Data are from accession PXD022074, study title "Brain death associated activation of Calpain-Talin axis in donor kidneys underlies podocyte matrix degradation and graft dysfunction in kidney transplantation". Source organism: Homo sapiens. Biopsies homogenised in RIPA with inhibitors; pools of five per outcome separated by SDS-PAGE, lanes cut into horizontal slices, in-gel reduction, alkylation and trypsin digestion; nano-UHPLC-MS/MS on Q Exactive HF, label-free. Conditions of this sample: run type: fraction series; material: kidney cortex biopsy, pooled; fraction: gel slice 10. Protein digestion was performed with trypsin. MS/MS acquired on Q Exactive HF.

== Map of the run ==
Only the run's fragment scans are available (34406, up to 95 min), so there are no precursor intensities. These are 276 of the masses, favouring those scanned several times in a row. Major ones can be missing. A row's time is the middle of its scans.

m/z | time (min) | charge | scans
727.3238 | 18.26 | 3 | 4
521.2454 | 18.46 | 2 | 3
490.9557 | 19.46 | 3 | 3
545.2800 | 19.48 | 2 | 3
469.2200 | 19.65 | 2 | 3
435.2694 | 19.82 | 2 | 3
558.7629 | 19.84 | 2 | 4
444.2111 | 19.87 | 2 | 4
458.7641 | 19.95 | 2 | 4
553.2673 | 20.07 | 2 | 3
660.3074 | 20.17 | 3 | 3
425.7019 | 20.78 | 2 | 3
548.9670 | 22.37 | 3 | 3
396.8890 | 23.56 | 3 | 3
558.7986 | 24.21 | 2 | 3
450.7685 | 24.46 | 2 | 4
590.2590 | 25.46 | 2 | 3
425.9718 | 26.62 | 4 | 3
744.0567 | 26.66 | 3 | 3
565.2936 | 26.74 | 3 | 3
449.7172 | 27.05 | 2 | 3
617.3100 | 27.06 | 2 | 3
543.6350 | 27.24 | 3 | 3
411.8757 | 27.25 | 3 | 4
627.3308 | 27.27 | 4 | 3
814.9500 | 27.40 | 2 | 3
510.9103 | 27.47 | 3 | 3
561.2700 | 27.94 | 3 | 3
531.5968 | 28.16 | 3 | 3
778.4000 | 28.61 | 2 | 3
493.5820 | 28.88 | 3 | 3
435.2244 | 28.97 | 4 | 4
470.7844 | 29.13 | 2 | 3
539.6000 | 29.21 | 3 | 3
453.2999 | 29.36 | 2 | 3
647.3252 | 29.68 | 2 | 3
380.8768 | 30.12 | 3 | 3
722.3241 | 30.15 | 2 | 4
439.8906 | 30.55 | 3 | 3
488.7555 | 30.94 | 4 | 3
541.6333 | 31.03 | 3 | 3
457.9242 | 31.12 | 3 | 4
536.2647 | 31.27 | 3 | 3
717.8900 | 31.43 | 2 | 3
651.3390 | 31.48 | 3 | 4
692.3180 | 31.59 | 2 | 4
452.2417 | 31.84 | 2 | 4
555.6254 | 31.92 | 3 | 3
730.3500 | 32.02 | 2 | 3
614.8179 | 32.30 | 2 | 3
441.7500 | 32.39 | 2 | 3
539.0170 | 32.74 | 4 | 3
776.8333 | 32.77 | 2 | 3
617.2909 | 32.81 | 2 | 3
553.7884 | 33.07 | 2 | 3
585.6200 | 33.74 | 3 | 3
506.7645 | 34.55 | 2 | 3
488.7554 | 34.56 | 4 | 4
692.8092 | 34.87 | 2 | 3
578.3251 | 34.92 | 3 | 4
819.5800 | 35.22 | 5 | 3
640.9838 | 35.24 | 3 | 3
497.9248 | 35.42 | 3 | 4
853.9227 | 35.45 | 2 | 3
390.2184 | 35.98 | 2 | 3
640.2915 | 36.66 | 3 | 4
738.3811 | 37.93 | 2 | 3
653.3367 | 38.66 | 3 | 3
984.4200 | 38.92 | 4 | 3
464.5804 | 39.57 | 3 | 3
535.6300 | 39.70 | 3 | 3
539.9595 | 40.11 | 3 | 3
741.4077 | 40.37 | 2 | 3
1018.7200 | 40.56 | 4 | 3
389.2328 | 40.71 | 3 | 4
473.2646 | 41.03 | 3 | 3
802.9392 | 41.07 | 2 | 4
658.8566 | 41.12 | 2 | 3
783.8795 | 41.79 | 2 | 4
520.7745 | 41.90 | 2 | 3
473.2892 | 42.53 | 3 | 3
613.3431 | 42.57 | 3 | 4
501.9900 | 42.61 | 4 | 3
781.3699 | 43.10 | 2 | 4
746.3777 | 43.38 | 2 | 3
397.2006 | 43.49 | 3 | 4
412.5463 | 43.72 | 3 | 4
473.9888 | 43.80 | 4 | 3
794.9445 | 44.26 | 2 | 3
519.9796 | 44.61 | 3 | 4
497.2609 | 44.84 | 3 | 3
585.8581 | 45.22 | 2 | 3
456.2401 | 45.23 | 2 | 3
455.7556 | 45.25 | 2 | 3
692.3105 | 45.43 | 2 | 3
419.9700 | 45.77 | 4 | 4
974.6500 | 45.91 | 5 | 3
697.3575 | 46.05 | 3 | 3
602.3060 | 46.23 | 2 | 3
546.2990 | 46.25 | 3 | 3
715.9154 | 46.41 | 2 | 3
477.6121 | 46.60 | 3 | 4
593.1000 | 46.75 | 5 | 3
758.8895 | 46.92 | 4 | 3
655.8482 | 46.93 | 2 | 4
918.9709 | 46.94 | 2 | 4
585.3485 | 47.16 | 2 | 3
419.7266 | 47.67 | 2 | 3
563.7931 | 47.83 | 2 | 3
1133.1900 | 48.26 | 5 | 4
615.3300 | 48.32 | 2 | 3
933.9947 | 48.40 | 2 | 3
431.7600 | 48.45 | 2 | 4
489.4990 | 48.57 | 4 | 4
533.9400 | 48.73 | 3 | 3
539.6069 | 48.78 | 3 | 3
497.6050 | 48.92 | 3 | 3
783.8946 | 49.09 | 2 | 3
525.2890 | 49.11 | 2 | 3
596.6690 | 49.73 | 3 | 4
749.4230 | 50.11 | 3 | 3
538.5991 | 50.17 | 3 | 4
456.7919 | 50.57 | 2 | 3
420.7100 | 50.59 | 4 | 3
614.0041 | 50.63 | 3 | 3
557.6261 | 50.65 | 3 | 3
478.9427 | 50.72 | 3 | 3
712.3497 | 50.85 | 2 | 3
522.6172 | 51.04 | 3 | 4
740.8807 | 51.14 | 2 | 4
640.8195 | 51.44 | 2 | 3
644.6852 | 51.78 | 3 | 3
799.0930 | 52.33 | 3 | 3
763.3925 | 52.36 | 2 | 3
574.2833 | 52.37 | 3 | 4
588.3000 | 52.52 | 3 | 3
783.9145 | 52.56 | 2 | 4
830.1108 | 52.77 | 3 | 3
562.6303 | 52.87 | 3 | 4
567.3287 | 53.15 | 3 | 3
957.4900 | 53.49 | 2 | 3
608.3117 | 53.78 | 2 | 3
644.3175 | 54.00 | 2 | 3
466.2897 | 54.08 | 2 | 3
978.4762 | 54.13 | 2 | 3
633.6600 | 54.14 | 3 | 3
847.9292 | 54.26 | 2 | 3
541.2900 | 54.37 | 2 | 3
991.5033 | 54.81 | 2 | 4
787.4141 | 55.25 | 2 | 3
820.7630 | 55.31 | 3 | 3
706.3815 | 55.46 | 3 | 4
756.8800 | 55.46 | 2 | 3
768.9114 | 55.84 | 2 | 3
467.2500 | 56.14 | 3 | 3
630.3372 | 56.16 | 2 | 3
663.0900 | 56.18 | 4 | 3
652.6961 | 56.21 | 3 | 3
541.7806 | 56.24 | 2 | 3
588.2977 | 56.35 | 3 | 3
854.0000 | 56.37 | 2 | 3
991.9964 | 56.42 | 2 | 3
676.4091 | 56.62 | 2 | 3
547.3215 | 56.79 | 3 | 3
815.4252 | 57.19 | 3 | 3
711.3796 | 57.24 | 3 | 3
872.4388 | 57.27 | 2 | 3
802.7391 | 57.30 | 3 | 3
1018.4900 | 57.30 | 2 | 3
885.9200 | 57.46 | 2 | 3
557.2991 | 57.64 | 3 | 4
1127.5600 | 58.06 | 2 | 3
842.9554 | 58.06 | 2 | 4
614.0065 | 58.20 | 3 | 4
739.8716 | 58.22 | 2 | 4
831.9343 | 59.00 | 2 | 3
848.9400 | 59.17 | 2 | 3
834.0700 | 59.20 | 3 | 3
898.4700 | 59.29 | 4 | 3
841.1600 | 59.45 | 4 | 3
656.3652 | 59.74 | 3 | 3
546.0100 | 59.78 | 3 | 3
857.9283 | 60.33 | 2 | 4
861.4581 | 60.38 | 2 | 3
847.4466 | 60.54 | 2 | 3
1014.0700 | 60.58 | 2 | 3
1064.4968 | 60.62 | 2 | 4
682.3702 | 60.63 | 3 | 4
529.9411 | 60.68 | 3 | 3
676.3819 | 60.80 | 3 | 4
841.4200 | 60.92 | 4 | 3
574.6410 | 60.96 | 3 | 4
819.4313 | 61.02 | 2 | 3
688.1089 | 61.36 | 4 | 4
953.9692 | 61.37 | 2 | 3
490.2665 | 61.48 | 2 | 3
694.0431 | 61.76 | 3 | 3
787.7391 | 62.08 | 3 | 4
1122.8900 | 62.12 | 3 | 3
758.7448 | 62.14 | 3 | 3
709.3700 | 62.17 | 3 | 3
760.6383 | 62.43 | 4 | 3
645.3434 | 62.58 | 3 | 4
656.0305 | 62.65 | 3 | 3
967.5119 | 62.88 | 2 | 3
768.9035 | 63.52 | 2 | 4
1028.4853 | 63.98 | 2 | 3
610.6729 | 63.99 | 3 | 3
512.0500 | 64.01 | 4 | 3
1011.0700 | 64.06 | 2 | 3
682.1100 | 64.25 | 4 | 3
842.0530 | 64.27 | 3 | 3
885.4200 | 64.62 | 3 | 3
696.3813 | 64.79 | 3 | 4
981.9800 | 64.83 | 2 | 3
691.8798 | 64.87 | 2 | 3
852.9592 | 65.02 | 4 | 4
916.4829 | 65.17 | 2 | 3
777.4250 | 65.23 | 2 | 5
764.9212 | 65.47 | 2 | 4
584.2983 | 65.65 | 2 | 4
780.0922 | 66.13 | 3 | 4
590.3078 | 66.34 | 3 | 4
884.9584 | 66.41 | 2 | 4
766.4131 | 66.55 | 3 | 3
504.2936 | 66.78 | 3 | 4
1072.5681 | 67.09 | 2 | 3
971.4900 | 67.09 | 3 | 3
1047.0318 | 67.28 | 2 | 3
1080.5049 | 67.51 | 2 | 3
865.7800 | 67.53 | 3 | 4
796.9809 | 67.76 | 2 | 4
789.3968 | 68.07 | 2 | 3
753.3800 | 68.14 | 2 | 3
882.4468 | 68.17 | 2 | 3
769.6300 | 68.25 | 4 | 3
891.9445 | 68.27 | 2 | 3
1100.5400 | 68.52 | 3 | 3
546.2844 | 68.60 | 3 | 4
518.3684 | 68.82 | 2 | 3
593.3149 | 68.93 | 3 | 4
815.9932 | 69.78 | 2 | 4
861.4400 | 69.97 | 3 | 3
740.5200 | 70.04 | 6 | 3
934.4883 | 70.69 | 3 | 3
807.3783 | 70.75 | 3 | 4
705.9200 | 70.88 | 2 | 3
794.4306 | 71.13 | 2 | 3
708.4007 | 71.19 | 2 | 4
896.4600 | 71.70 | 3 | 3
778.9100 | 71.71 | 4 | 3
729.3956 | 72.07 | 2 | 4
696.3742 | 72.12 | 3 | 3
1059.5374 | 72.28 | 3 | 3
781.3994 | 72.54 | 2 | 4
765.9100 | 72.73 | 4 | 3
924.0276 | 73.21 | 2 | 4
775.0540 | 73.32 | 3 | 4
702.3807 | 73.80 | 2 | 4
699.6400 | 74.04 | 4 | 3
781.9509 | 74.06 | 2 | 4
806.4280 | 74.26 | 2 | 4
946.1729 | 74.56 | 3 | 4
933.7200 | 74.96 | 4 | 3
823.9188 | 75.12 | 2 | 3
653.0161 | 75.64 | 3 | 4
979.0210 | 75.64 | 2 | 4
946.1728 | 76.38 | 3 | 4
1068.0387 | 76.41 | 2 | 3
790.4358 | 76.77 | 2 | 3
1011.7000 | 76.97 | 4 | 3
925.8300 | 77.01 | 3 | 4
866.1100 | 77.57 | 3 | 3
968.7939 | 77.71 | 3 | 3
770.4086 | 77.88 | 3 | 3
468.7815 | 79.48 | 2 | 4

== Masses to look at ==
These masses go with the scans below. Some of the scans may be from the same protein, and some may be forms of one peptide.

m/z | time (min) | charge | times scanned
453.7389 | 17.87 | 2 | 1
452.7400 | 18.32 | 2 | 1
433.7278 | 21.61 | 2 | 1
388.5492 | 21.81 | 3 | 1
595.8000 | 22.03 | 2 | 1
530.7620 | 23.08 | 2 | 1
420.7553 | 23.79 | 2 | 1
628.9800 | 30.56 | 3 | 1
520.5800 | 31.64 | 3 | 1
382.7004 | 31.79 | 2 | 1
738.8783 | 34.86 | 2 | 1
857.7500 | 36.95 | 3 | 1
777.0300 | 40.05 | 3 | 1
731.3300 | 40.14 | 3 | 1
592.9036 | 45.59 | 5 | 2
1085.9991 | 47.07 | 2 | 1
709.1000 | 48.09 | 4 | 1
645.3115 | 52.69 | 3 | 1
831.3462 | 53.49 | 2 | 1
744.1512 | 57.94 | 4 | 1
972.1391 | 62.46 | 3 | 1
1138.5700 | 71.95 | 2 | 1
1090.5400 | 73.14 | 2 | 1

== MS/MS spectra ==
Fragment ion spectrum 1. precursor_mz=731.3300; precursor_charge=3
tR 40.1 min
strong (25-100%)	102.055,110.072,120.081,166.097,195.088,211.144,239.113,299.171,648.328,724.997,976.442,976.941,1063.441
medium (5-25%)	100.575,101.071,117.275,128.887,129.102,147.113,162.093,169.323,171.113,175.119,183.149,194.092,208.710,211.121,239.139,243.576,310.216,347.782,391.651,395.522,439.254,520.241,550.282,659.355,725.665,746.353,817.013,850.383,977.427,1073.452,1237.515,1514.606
Ranked matches: no confident match

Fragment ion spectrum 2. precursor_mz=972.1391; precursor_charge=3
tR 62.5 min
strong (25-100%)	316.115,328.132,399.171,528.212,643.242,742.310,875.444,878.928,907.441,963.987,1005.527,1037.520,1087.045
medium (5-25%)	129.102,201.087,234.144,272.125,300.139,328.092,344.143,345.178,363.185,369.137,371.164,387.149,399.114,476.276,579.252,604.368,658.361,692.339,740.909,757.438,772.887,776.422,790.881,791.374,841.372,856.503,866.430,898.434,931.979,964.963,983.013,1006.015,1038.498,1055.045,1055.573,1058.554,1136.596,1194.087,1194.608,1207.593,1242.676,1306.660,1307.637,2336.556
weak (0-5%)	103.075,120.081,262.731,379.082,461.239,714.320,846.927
Ranked matches: no peptide assigned

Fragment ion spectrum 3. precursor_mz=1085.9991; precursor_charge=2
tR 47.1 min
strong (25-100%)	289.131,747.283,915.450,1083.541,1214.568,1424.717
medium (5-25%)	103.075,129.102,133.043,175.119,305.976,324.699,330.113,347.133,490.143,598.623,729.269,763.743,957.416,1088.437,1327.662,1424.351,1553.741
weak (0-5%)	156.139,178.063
Ranked matches:
* C[Pyro-carbamidomethyl]SVC[Carbamidomethyl]KEPIMPAPGQEETVR, likely
From: Lipoma-preferred partner (LPP, Q93052), if the peptide is right
Identified fragments: 1083.54 y10 | 1424.72 y13 | 747.28 b6 | 1214.57 y11 | 915.45 y8 | 289.13 int(C[Carbamidomethyl]K) | 133.04 C(cam) immonium | 729.27 b6-H2O | 490.14 b4 | 1553.74 y14 | 1327.66 y12 | 330.11 b3 | 1088.44 b9 | 175.12 y1 | 957.42 b8

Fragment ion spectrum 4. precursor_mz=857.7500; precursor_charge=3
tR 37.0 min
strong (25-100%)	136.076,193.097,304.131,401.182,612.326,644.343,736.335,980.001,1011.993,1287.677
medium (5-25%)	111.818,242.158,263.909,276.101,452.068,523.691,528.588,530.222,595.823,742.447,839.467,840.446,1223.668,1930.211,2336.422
Ranked matches:
* EPGYTPPGAGNQNPPGM[Oxidation]YPVTGPKK selected as M+1, unlikely
* EPGYTPPGAGNQNPPGMYPVTGP[Oxidation]KK selected as M+1, unlikely
* EPGYTPPGAGNQNPPGMYP[Oxidation]VTGPKK selected as M+1, unlikely
Same sequence; the site is what is uncertain.
From: Lipoma-preferred partner (LPP, Q93052), if the peptide is right
Identified fragments (best match): 644.34 y12²⁺ | 1011.99 y20²⁺ | 980.00 y20-CH4SO²⁺ | 1287.68 y12 | 136.08 Y immonium | 595.82 y11²⁺ | 530.22 b5-H2O

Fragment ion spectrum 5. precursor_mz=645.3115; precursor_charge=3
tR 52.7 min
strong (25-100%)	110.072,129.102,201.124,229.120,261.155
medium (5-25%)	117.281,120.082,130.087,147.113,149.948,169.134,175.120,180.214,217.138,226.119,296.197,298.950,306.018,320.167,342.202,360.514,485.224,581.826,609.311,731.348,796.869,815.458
Ranked matches:
* LDLMDEGTDARDVLENK, probable
From: Dynamin-2 (DNM2, P50570) (or a close relative)
Identified fragments: 129.10 y1-H2O | 201.12 a2 | 261.16 y2 | 229.12 b2 | 147.11 y1 | 796.87 y14²⁺ | 731.35 y13²⁺ | 609.31 y11²⁺ | 130.09 y1-NH3 | 342.20 b3

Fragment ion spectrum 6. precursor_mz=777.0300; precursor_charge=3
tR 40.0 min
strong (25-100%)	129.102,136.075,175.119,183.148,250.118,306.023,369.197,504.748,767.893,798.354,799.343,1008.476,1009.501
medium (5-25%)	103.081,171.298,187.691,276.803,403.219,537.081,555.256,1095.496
Ranked matches:
* N[Deamidated]YEENAKAELASPLNEADGHR, possible
* NYEEN[Deamidated]AKAELASPLNEADGHR, unlikely
* NYEENAKAELASPLNEADGHR selected as M+1, unlikely
The 1 Da shift has two readings: isotope or deamidation.
From: BBSome complex member BBS2 (BBS2, Q9BXC9)
Identified fragments (best match): 1008.48 y9 | 504.75 y9²⁺ | 798.35 y7 | 369.20 y3 | 175.12 y1 | 136.08 Y immonium | 555.26 y5

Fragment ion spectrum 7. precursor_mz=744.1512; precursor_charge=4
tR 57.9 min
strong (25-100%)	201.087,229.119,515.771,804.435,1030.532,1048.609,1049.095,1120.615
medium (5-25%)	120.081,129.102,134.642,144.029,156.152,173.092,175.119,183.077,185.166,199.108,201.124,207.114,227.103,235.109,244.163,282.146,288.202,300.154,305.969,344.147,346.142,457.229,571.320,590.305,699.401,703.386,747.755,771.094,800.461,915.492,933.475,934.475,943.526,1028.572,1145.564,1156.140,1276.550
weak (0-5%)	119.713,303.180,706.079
Ranked matches:
* EAVESFAGSPLSYRPVAIALDTKGPEIR, probable
From: Pyruvate kinase PKLR (PKLR, P30613)
Identified fragments: 201.09 b2 | 1048.61 y19²⁺ | 1120.62 y21²⁺ | 120.08 F immonium | 571.32 y5 | 915.49 y8 | 175.12 y1 | 288.20 y2 | 800.46 y7 | 282.15 b3-H2O | 1156.14 y22²⁺ | 183.08 b2-H2O | 943.53 y17²⁺ | 300.15 b3 | 173.09 a2 | 771.09 y22³⁺ | 1028.57 y9

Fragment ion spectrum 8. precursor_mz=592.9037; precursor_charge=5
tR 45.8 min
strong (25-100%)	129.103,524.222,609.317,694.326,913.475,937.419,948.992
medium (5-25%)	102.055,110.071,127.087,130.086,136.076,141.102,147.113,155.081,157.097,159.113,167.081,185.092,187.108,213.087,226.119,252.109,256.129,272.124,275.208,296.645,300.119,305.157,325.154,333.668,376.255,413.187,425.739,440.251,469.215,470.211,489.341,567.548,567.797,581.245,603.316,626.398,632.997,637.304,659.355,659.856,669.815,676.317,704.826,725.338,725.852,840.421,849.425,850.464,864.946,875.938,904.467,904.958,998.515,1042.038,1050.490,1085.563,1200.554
Ranked matches:
* GGHSGQLGPSSVAPSFRPEDELEHLTKK, confident
From: Lipoma-preferred partner (LPP, Q93052)
Identified fragments: 913.48 y15²⁺ | 948.99 y16²⁺ | 609.32 y15³⁺ | 129.10 y1-H2O | 694.33 b8 | 524.22 b6 | 633.00 y16³⁺ | 256.13 int(APS) | 110.07 H immonium | 157.10 int(PS-CO) | 159.11 int(SV-CO) | 1085.56 y19²⁺ | 187.11 int(SV) | 864.95 y14²⁺ | 147.11 y1 | 185.09 int(PS) | 725.34 b16-NH3²⁺ | 1042.04 y18²⁺ | 998.52 y17²⁺ | 376.26 y3 | 155.08 int(GP) | 275.21 y2 | 637.30 b7 | 130.09 y1-NH3 | 167.08 int(PS-H2O) | 127.09 int(GP-CO) | 626.40 y5 | 676.32 b8-H2O | 904.47 y15-H2O²⁺ | 272.12 int(PSS) | 489.34 y4 | 102.06 E immonium | 252.11 b3 | 904.96 y15-NH3²⁺

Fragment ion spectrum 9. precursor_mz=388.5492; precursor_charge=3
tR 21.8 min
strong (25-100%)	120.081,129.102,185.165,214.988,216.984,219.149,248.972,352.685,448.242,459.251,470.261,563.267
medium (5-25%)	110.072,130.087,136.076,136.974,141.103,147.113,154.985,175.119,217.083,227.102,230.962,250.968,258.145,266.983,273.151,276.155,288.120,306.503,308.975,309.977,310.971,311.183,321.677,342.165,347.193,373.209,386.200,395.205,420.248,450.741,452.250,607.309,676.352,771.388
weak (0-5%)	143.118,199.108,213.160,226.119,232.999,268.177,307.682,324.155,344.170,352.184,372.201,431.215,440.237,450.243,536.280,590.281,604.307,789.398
Ranked matches:
* FVPGRHPPEK, confident
From: Heat shock 70 kDa protein 12B (HSPA12B, Q96MM6)
Identified fragments: 120.08 F immonium | 219.15 a2 | 459.25 y8²⁺ | 129.10 y1-H2O | 448.24 int(PGRH) | 470.26 y4 | 147.11 y1 | 311.18 int(PGR) | 130.09 y1-NH3 | 373.21 y3 | 110.07 H immonium | 306.50 y8³⁺ | 450.74 y8-NH3²⁺ | 258.15 y2-H2O | 276.16 y2 | 452.25 y4-H2O | 450.24 y8-H2O²⁺ | 324.16 int(PPE)

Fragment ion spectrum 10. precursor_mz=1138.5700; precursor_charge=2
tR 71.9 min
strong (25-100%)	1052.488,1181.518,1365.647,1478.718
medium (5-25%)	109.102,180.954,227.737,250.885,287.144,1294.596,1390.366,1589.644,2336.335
Ranked matches:
* ENAEQLLIALEPEAASVYC[Carbamidomethyl]R, probable
From: Heat shock 70 kDa protein 12B (HSPA12B, Q96MM6)
Identified fragments: 1052.49 y9 | 1365.65 y12 | 1181.52 y10 | 1478.72 y13 | 1294.60 y11

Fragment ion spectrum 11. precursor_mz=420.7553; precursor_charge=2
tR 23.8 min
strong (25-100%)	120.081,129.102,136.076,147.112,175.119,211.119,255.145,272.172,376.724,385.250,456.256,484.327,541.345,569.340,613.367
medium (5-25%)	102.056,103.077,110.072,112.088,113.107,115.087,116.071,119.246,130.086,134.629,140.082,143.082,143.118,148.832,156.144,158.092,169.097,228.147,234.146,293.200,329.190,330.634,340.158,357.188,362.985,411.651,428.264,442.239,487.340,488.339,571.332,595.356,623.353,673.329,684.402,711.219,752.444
Ranked matches:
* AREVIPR, probable
From: Ectonucleoside triphosphate diphosphohydrolase 1 (ENTPD1, P49961) (or a close relative)
Identified fragments: 175.12 y1 | 613.37 y5 | 569.34 b5 | 255.15 y2-NH3 | 211.12 b2-NH3 | 484.33 y4 | 541.35 a5 | 272.17 y2 | 456.26 b4 | 376.72 y6-NH3²⁺ | 428.26 a4 | 112.09 R-NH3 immonium | 357.19 b3 | 340.16 b3-NH3 | 158.09 y1-NH3 | 595.36 y5-H2O | 228.15 b2 | 752.44 y6-NH3 | 329.19 a3 | 102.06 E immonium

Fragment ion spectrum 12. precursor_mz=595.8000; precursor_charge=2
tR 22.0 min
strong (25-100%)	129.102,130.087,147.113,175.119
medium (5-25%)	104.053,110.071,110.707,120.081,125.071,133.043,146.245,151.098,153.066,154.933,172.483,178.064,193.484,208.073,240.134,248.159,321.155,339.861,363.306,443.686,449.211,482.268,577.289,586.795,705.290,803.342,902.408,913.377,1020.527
Ranked matches: unidentified

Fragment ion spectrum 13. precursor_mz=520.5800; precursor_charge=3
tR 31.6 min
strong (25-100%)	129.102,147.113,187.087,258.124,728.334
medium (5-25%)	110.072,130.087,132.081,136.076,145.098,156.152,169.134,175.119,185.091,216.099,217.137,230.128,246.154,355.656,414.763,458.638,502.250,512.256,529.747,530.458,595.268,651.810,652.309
Ranked matches:
* AWLMSDKTDHEAR, confident
From: Mannosyl-oligosaccharide 1,2-alpha-mannosidase IB (MAN1A2, O60476)
Identified fragments: 258.12 b2 | 728.33 y6 | 529.75 y9²⁺ | 175.12 y1 | 512.26 y4 | 230.13 a2 | 595.27 y10²⁺ | 246.15 y2 | 110.07 H immonium | 651.81 y11²⁺ | 502.25 b4

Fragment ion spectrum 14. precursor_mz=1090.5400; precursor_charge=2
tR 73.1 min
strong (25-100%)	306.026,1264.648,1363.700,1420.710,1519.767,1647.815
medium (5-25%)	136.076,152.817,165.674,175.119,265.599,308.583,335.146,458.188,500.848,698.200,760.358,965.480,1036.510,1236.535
Ranked matches:
* ASGGPYGAVGVDLAFEQLLC[Carbamidomethyl]R, probable
From: Heat shock 70 kDa protein 12B (HSPA12B, Q96MM6)
Identified fragments: 1420.71 y12 | 1519.77 y13 | 1647.82 y15 | 1264.65 y10 | 1363.70 y11 | 1036.51 y8 | 175.12 y1 | 965.48 y7 | 136.08 Y immonium | 335.15 y2 | 760.36 b9

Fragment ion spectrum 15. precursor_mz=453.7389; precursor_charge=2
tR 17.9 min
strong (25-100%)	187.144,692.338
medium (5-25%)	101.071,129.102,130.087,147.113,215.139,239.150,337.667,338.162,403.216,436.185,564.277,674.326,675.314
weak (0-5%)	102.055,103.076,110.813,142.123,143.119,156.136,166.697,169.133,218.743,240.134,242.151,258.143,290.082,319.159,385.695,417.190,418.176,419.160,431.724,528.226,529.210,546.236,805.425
Ranked matches:
* TLQKC[Carbamidomethyl]EK, confident
From: Heterochromatin protein 1-binding protein 3 (HP1BP3, Q5SSJ5)
Identified fragments: 187.14 a2 | 692.34 y5 | 675.31 y5-NH3 | 436.19 y3 | 129.10 y1-H2O | 674.33 y5-H2O | 564.28 y4 | 215.14 b2 | 101.07 Q immonium | 338.16 y5-NH3²⁺ | 403.22 y6²⁺ | 147.11 y1 | 130.09 y1-NH3 | 337.67 y5-H2O²⁺ | 418.18 y3-H2O | 805.43 y6 | 417.19 int(QKC[Carbamidomethyl]) | 290.08 int(C[Carbamidomethyl]E) | 102.06 E immonium | 546.24 int(QKC[Carbamidomethyl]E) | 242.15 int(LQ) | 419.16 y3-NH3 | 258.14 y2-H2O

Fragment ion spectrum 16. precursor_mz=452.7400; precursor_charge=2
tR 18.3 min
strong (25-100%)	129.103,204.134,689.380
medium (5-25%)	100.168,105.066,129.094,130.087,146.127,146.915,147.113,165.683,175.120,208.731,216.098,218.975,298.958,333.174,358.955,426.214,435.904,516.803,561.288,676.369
Ranked matches:
* SQKDIEGK, confident
From: Dynamin-2 (DNM2, P50570)
Identified fragments: 129.10 y1-H2O | 204.13 y2 | 689.38 y6 | 216.10 b2 | 561.29 y5 | 147.11 y1 | 130.09 y1-NH3 | 333.17 y3

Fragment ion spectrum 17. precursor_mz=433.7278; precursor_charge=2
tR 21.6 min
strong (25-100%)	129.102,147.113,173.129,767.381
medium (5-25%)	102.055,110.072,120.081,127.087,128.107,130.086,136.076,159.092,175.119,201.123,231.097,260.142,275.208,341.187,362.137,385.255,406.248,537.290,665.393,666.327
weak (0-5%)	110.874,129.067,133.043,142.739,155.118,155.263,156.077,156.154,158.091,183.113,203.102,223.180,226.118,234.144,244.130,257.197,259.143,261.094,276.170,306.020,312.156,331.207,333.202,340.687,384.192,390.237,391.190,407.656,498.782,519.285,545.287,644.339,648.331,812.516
Ranked matches:
* VTEMMKK, confident
From: Ectonucleoside triphosphate diphosphohydrolase 1 (ENTPD1, P49961)
Identified fragments: 129.10 y1-H2O | 173.13 a2 | 767.38 y6 | 147.11 y1 | 275.21 y2 | 130.09 y1-NH3 | 201.12 b2 | 537.29 y4 | 260.14 int(MK) | 666.33 y5 | 362.14 int(TEM) | 231.10 int(TE) | 102.06 E immonium | 406.25 y3 | 183.11 b2-H2O | 257.20 y2-H2O | 384.19 y6²⁺ | 203.10 int(TE-CO) | 312.16 b3-H2O

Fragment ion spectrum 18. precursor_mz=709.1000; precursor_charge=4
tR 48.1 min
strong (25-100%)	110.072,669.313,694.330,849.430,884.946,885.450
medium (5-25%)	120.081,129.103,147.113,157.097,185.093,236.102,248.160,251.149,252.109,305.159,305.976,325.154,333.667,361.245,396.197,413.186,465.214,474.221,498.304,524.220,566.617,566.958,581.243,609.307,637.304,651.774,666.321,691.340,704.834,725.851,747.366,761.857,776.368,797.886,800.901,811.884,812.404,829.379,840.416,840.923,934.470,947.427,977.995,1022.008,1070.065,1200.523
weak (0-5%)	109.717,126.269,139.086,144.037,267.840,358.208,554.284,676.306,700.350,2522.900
Ranked matches:
* GGHSGQLGPSSVAPSFRPEDELEHLTK selected as M+1, possible
From: Lipoma-preferred partner (LPP, Q93052), if the peptide is right
Identified fragments: 849.43 y14²⁺ | 885.45 y15²⁺ 13C | 694.33 b8 | 884.95 y15²⁺ | 110.07 H immonium | 637.30 b7 | 524.22 b6 | 498.30 y4 | 947.43 b11-H2O | 248.16 y2 | 566.62 y14³⁺ | 800.90 y13²⁺ | 840.92 y14-NH3²⁺ | 129.10 y1-H2O | 147.11 y1 | 157.10 int(PS-CO) | 840.42 y14-H2O²⁺ | 361.25 y3 | 978.00 y17²⁺ | 474.22 b11-H2O²⁺ | 252.11 b3 | 251.15 int(HL) | 185.09 int(PS) | 609.31 a7 | 120.08 F immonium | 396.20 b9²⁺

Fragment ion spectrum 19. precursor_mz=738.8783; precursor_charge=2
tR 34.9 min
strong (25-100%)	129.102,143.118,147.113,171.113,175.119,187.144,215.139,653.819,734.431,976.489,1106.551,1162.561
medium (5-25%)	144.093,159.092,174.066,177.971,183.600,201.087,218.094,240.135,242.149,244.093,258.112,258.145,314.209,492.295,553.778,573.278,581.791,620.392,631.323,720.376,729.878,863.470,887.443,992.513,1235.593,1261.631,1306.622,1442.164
Ranked matches:
* GLAENEENKGFLR, confident
From: Membralin (TMEM259, Q4ZIN3)
Identified fragments: 143.12 a2 | 653.82 y11²⁺ | 171.11 b2 | 175.12 y1 | 1106.55 y9 | 734.43 y6 | 992.51 y8 | 863.47 y7 | 492.30 y4 | 553.78 y9²⁺ | 620.39 y5 | 1235.59 y10 | 729.88 prec-H2O²⁺ | 242.15 b3 | 1306.62 y11

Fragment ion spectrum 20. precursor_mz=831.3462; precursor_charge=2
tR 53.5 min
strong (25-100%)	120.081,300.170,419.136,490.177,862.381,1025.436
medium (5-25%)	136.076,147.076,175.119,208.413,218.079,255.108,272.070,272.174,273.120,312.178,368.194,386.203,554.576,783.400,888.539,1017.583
Ranked matches:
* C[Carbamidomethyl]Q[Ammonia-loss]FAFYGGESGYHR, likely
From: Choline transporter-like protein 2 (SLC44A2, Q8IWA5), if the peptide is right
Identified fragments: 419.14 b3 | 490.18 b4 | 1025.44 y9 | 120.08 F immonium | 862.38 y8 | 175.12 y1 | 272.07 b2 | 136.08 Y immonium | 312.18 y2

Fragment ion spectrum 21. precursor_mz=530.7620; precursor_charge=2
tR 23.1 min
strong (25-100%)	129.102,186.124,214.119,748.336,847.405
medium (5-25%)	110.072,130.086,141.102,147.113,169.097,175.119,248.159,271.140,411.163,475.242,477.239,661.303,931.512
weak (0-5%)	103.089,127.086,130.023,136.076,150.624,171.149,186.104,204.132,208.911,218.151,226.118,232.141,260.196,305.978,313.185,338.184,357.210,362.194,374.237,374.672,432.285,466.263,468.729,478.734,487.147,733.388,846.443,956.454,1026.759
Ranked matches:
* NVVSGEHYR, confident
From: Membralin (TMEM259, Q4ZIN3)
Identified fragments: 186.12 a2 | 847.41 y7 | 748.34 y6 | 214.12 b2 | 175.12 y1 | 661.30 y5 | 475.24 y3 | 110.07 H immonium | 411.16 int(SGEH) | 374.67 y6²⁺ | 136.08 Y immonium | 313.19 b3 | 338.18 y2

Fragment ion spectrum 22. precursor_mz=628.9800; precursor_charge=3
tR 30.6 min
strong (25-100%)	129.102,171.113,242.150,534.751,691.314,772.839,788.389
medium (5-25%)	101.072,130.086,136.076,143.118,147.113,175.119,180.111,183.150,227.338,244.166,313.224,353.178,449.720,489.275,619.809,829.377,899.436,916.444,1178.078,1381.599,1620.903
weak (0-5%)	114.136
Ranked matches:
* KVIYPTDSRGEFC[Carbamidomethyl]GQK, probable
From: Choline transporter-like protein 2 (SLC44A2, Q8IWA5)
Identified fragments: 129.10 y1-H2O | 691.31 y12²⁺ | 534.75 y9²⁺ | 772.84 y13²⁺ | 147.11 y1 | 130.09 y1-NH3 | 829.38 y14²⁺ | 1381.60 y12 | 101.07 Q immonium | 136.08 Y immonium

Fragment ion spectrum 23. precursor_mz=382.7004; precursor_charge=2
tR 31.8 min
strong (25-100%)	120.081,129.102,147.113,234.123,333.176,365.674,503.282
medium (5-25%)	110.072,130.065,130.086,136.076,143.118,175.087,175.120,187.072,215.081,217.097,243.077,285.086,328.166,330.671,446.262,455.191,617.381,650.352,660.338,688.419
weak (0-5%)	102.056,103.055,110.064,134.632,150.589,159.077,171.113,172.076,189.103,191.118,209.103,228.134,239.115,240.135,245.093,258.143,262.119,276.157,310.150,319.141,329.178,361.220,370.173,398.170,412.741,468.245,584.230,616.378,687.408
Ranked matches:
* NFGIGEK, confident
From: Solute carrier family 13 member 2 (SLC13A2, Q13183)
Identified fragments: 120.08 F immonium | 234.12 a2 | 333.18 y3 | 503.28 y5 | 147.11 y1 | 129.10 y1-H2O | 130.09 y1-NH3 | 446.26 y4 | 650.35 y6 | 187.07 int(GE) | 143.12 int(GI-CO) | 171.11 int(GI) | 258.14 y2-H2O | 262.12 b2 | 276.16 y2 | 319.14 b3 | 245.09 b2-NH3 | 159.08 int(GE-CO) | 228.13 int(GIG) | 102.06 E immonium

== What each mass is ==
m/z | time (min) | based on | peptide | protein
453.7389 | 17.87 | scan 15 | TLQKC[Carbamidomethyl]EK | HP1BP3
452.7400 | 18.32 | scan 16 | SQKDIEGK | DNM2
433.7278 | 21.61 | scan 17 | VTEMMKK | ENTPD1
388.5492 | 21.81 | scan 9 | FVPGRHPPEK | HSPA12B
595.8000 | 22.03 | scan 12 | unassigned | -
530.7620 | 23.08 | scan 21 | NVVSGEHYR | TMEM259
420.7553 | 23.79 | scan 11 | AREVIPR | ENTPD1 (or a close relative)
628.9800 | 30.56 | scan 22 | KVIYPTDSRGEFC[Carbamidomethyl]GQK | SLC44A2
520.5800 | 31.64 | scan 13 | AWLMSDKTDHEAR | MAN1A2
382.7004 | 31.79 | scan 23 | NFGIGEK | SLC13A2
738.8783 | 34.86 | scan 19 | GLAENEENKGFLR | TMEM259
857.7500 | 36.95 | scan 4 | EPGYTPPGAGNQNPPGM[Oxidation]YPVTGPKK selected as M+1 (only a guess) | LPP, if the peptide is right
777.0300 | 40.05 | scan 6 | N[Deamidated]YEENAKAELASPLNEADGHR (uncertain) | BBS2
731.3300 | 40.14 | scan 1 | unassigned | -
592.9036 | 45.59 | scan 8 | GGHSGQLGPSSVAPSFRPEDELEHLTKK | LPP
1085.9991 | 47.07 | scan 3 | C[Pyro-carbamidomethyl]SVC[Carbamidomethyl]KEPIMPAPGQEETVR (uncertain) | LPP, if the peptide is right
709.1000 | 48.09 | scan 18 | GGHSGQLGPSSVAPSFRPEDELEHLTK selected as M+1 (only a guess) | LPP, if the peptide is right
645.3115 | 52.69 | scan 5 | LDLMDEGTDARDVLENK | DNM2 (or a close relative)
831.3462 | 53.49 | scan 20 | C[Carbamidomethyl]Q[Ammonia-loss]FAFYGGESGYHR (uncertain) | SLC44A2, if the peptide is right
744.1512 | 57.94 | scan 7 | EAVESFAGSPLSYRPVAIALDTKGPEIR | PKLR
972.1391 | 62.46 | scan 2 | unassigned | -
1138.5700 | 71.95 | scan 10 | ENAEQLLIALEPEAASVYC[Carbamidomethyl]R | HSPA12B
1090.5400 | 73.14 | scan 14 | ASGGPYGAVGVDLAFEQLLC[Carbamidomethyl]R | HSPA12B

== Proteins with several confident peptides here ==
- Scans 5 and 16: 2 peptides of Dynamin-2 (DNM2, P50570). These scans cover residues 207-223 and 238-245 of its 870 residues. 1 of the peptides could also come from a close relative.
- Scans 9, 10 and 14: 3 peptides of Heat shock 70 kDa protein 12B (HSPA12B, Q96MM6). These scans cover residues 232-251, 346-366 and 551-560 of its 686 residues.
- Scans 11 and 17: 2 peptides of Ectonucleoside triphosphate diphosphohydrolase 1 (ENTPD1, P49961). These scans cover residues 112-118 and 382-388 of its 510 residues. 1 of the peptides could also come from a close relative.
- Scans 19 and 21: 2 peptides of Membralin (TMEM259, Q4ZIN3). These scans cover residues 272-293 of its 620 residues.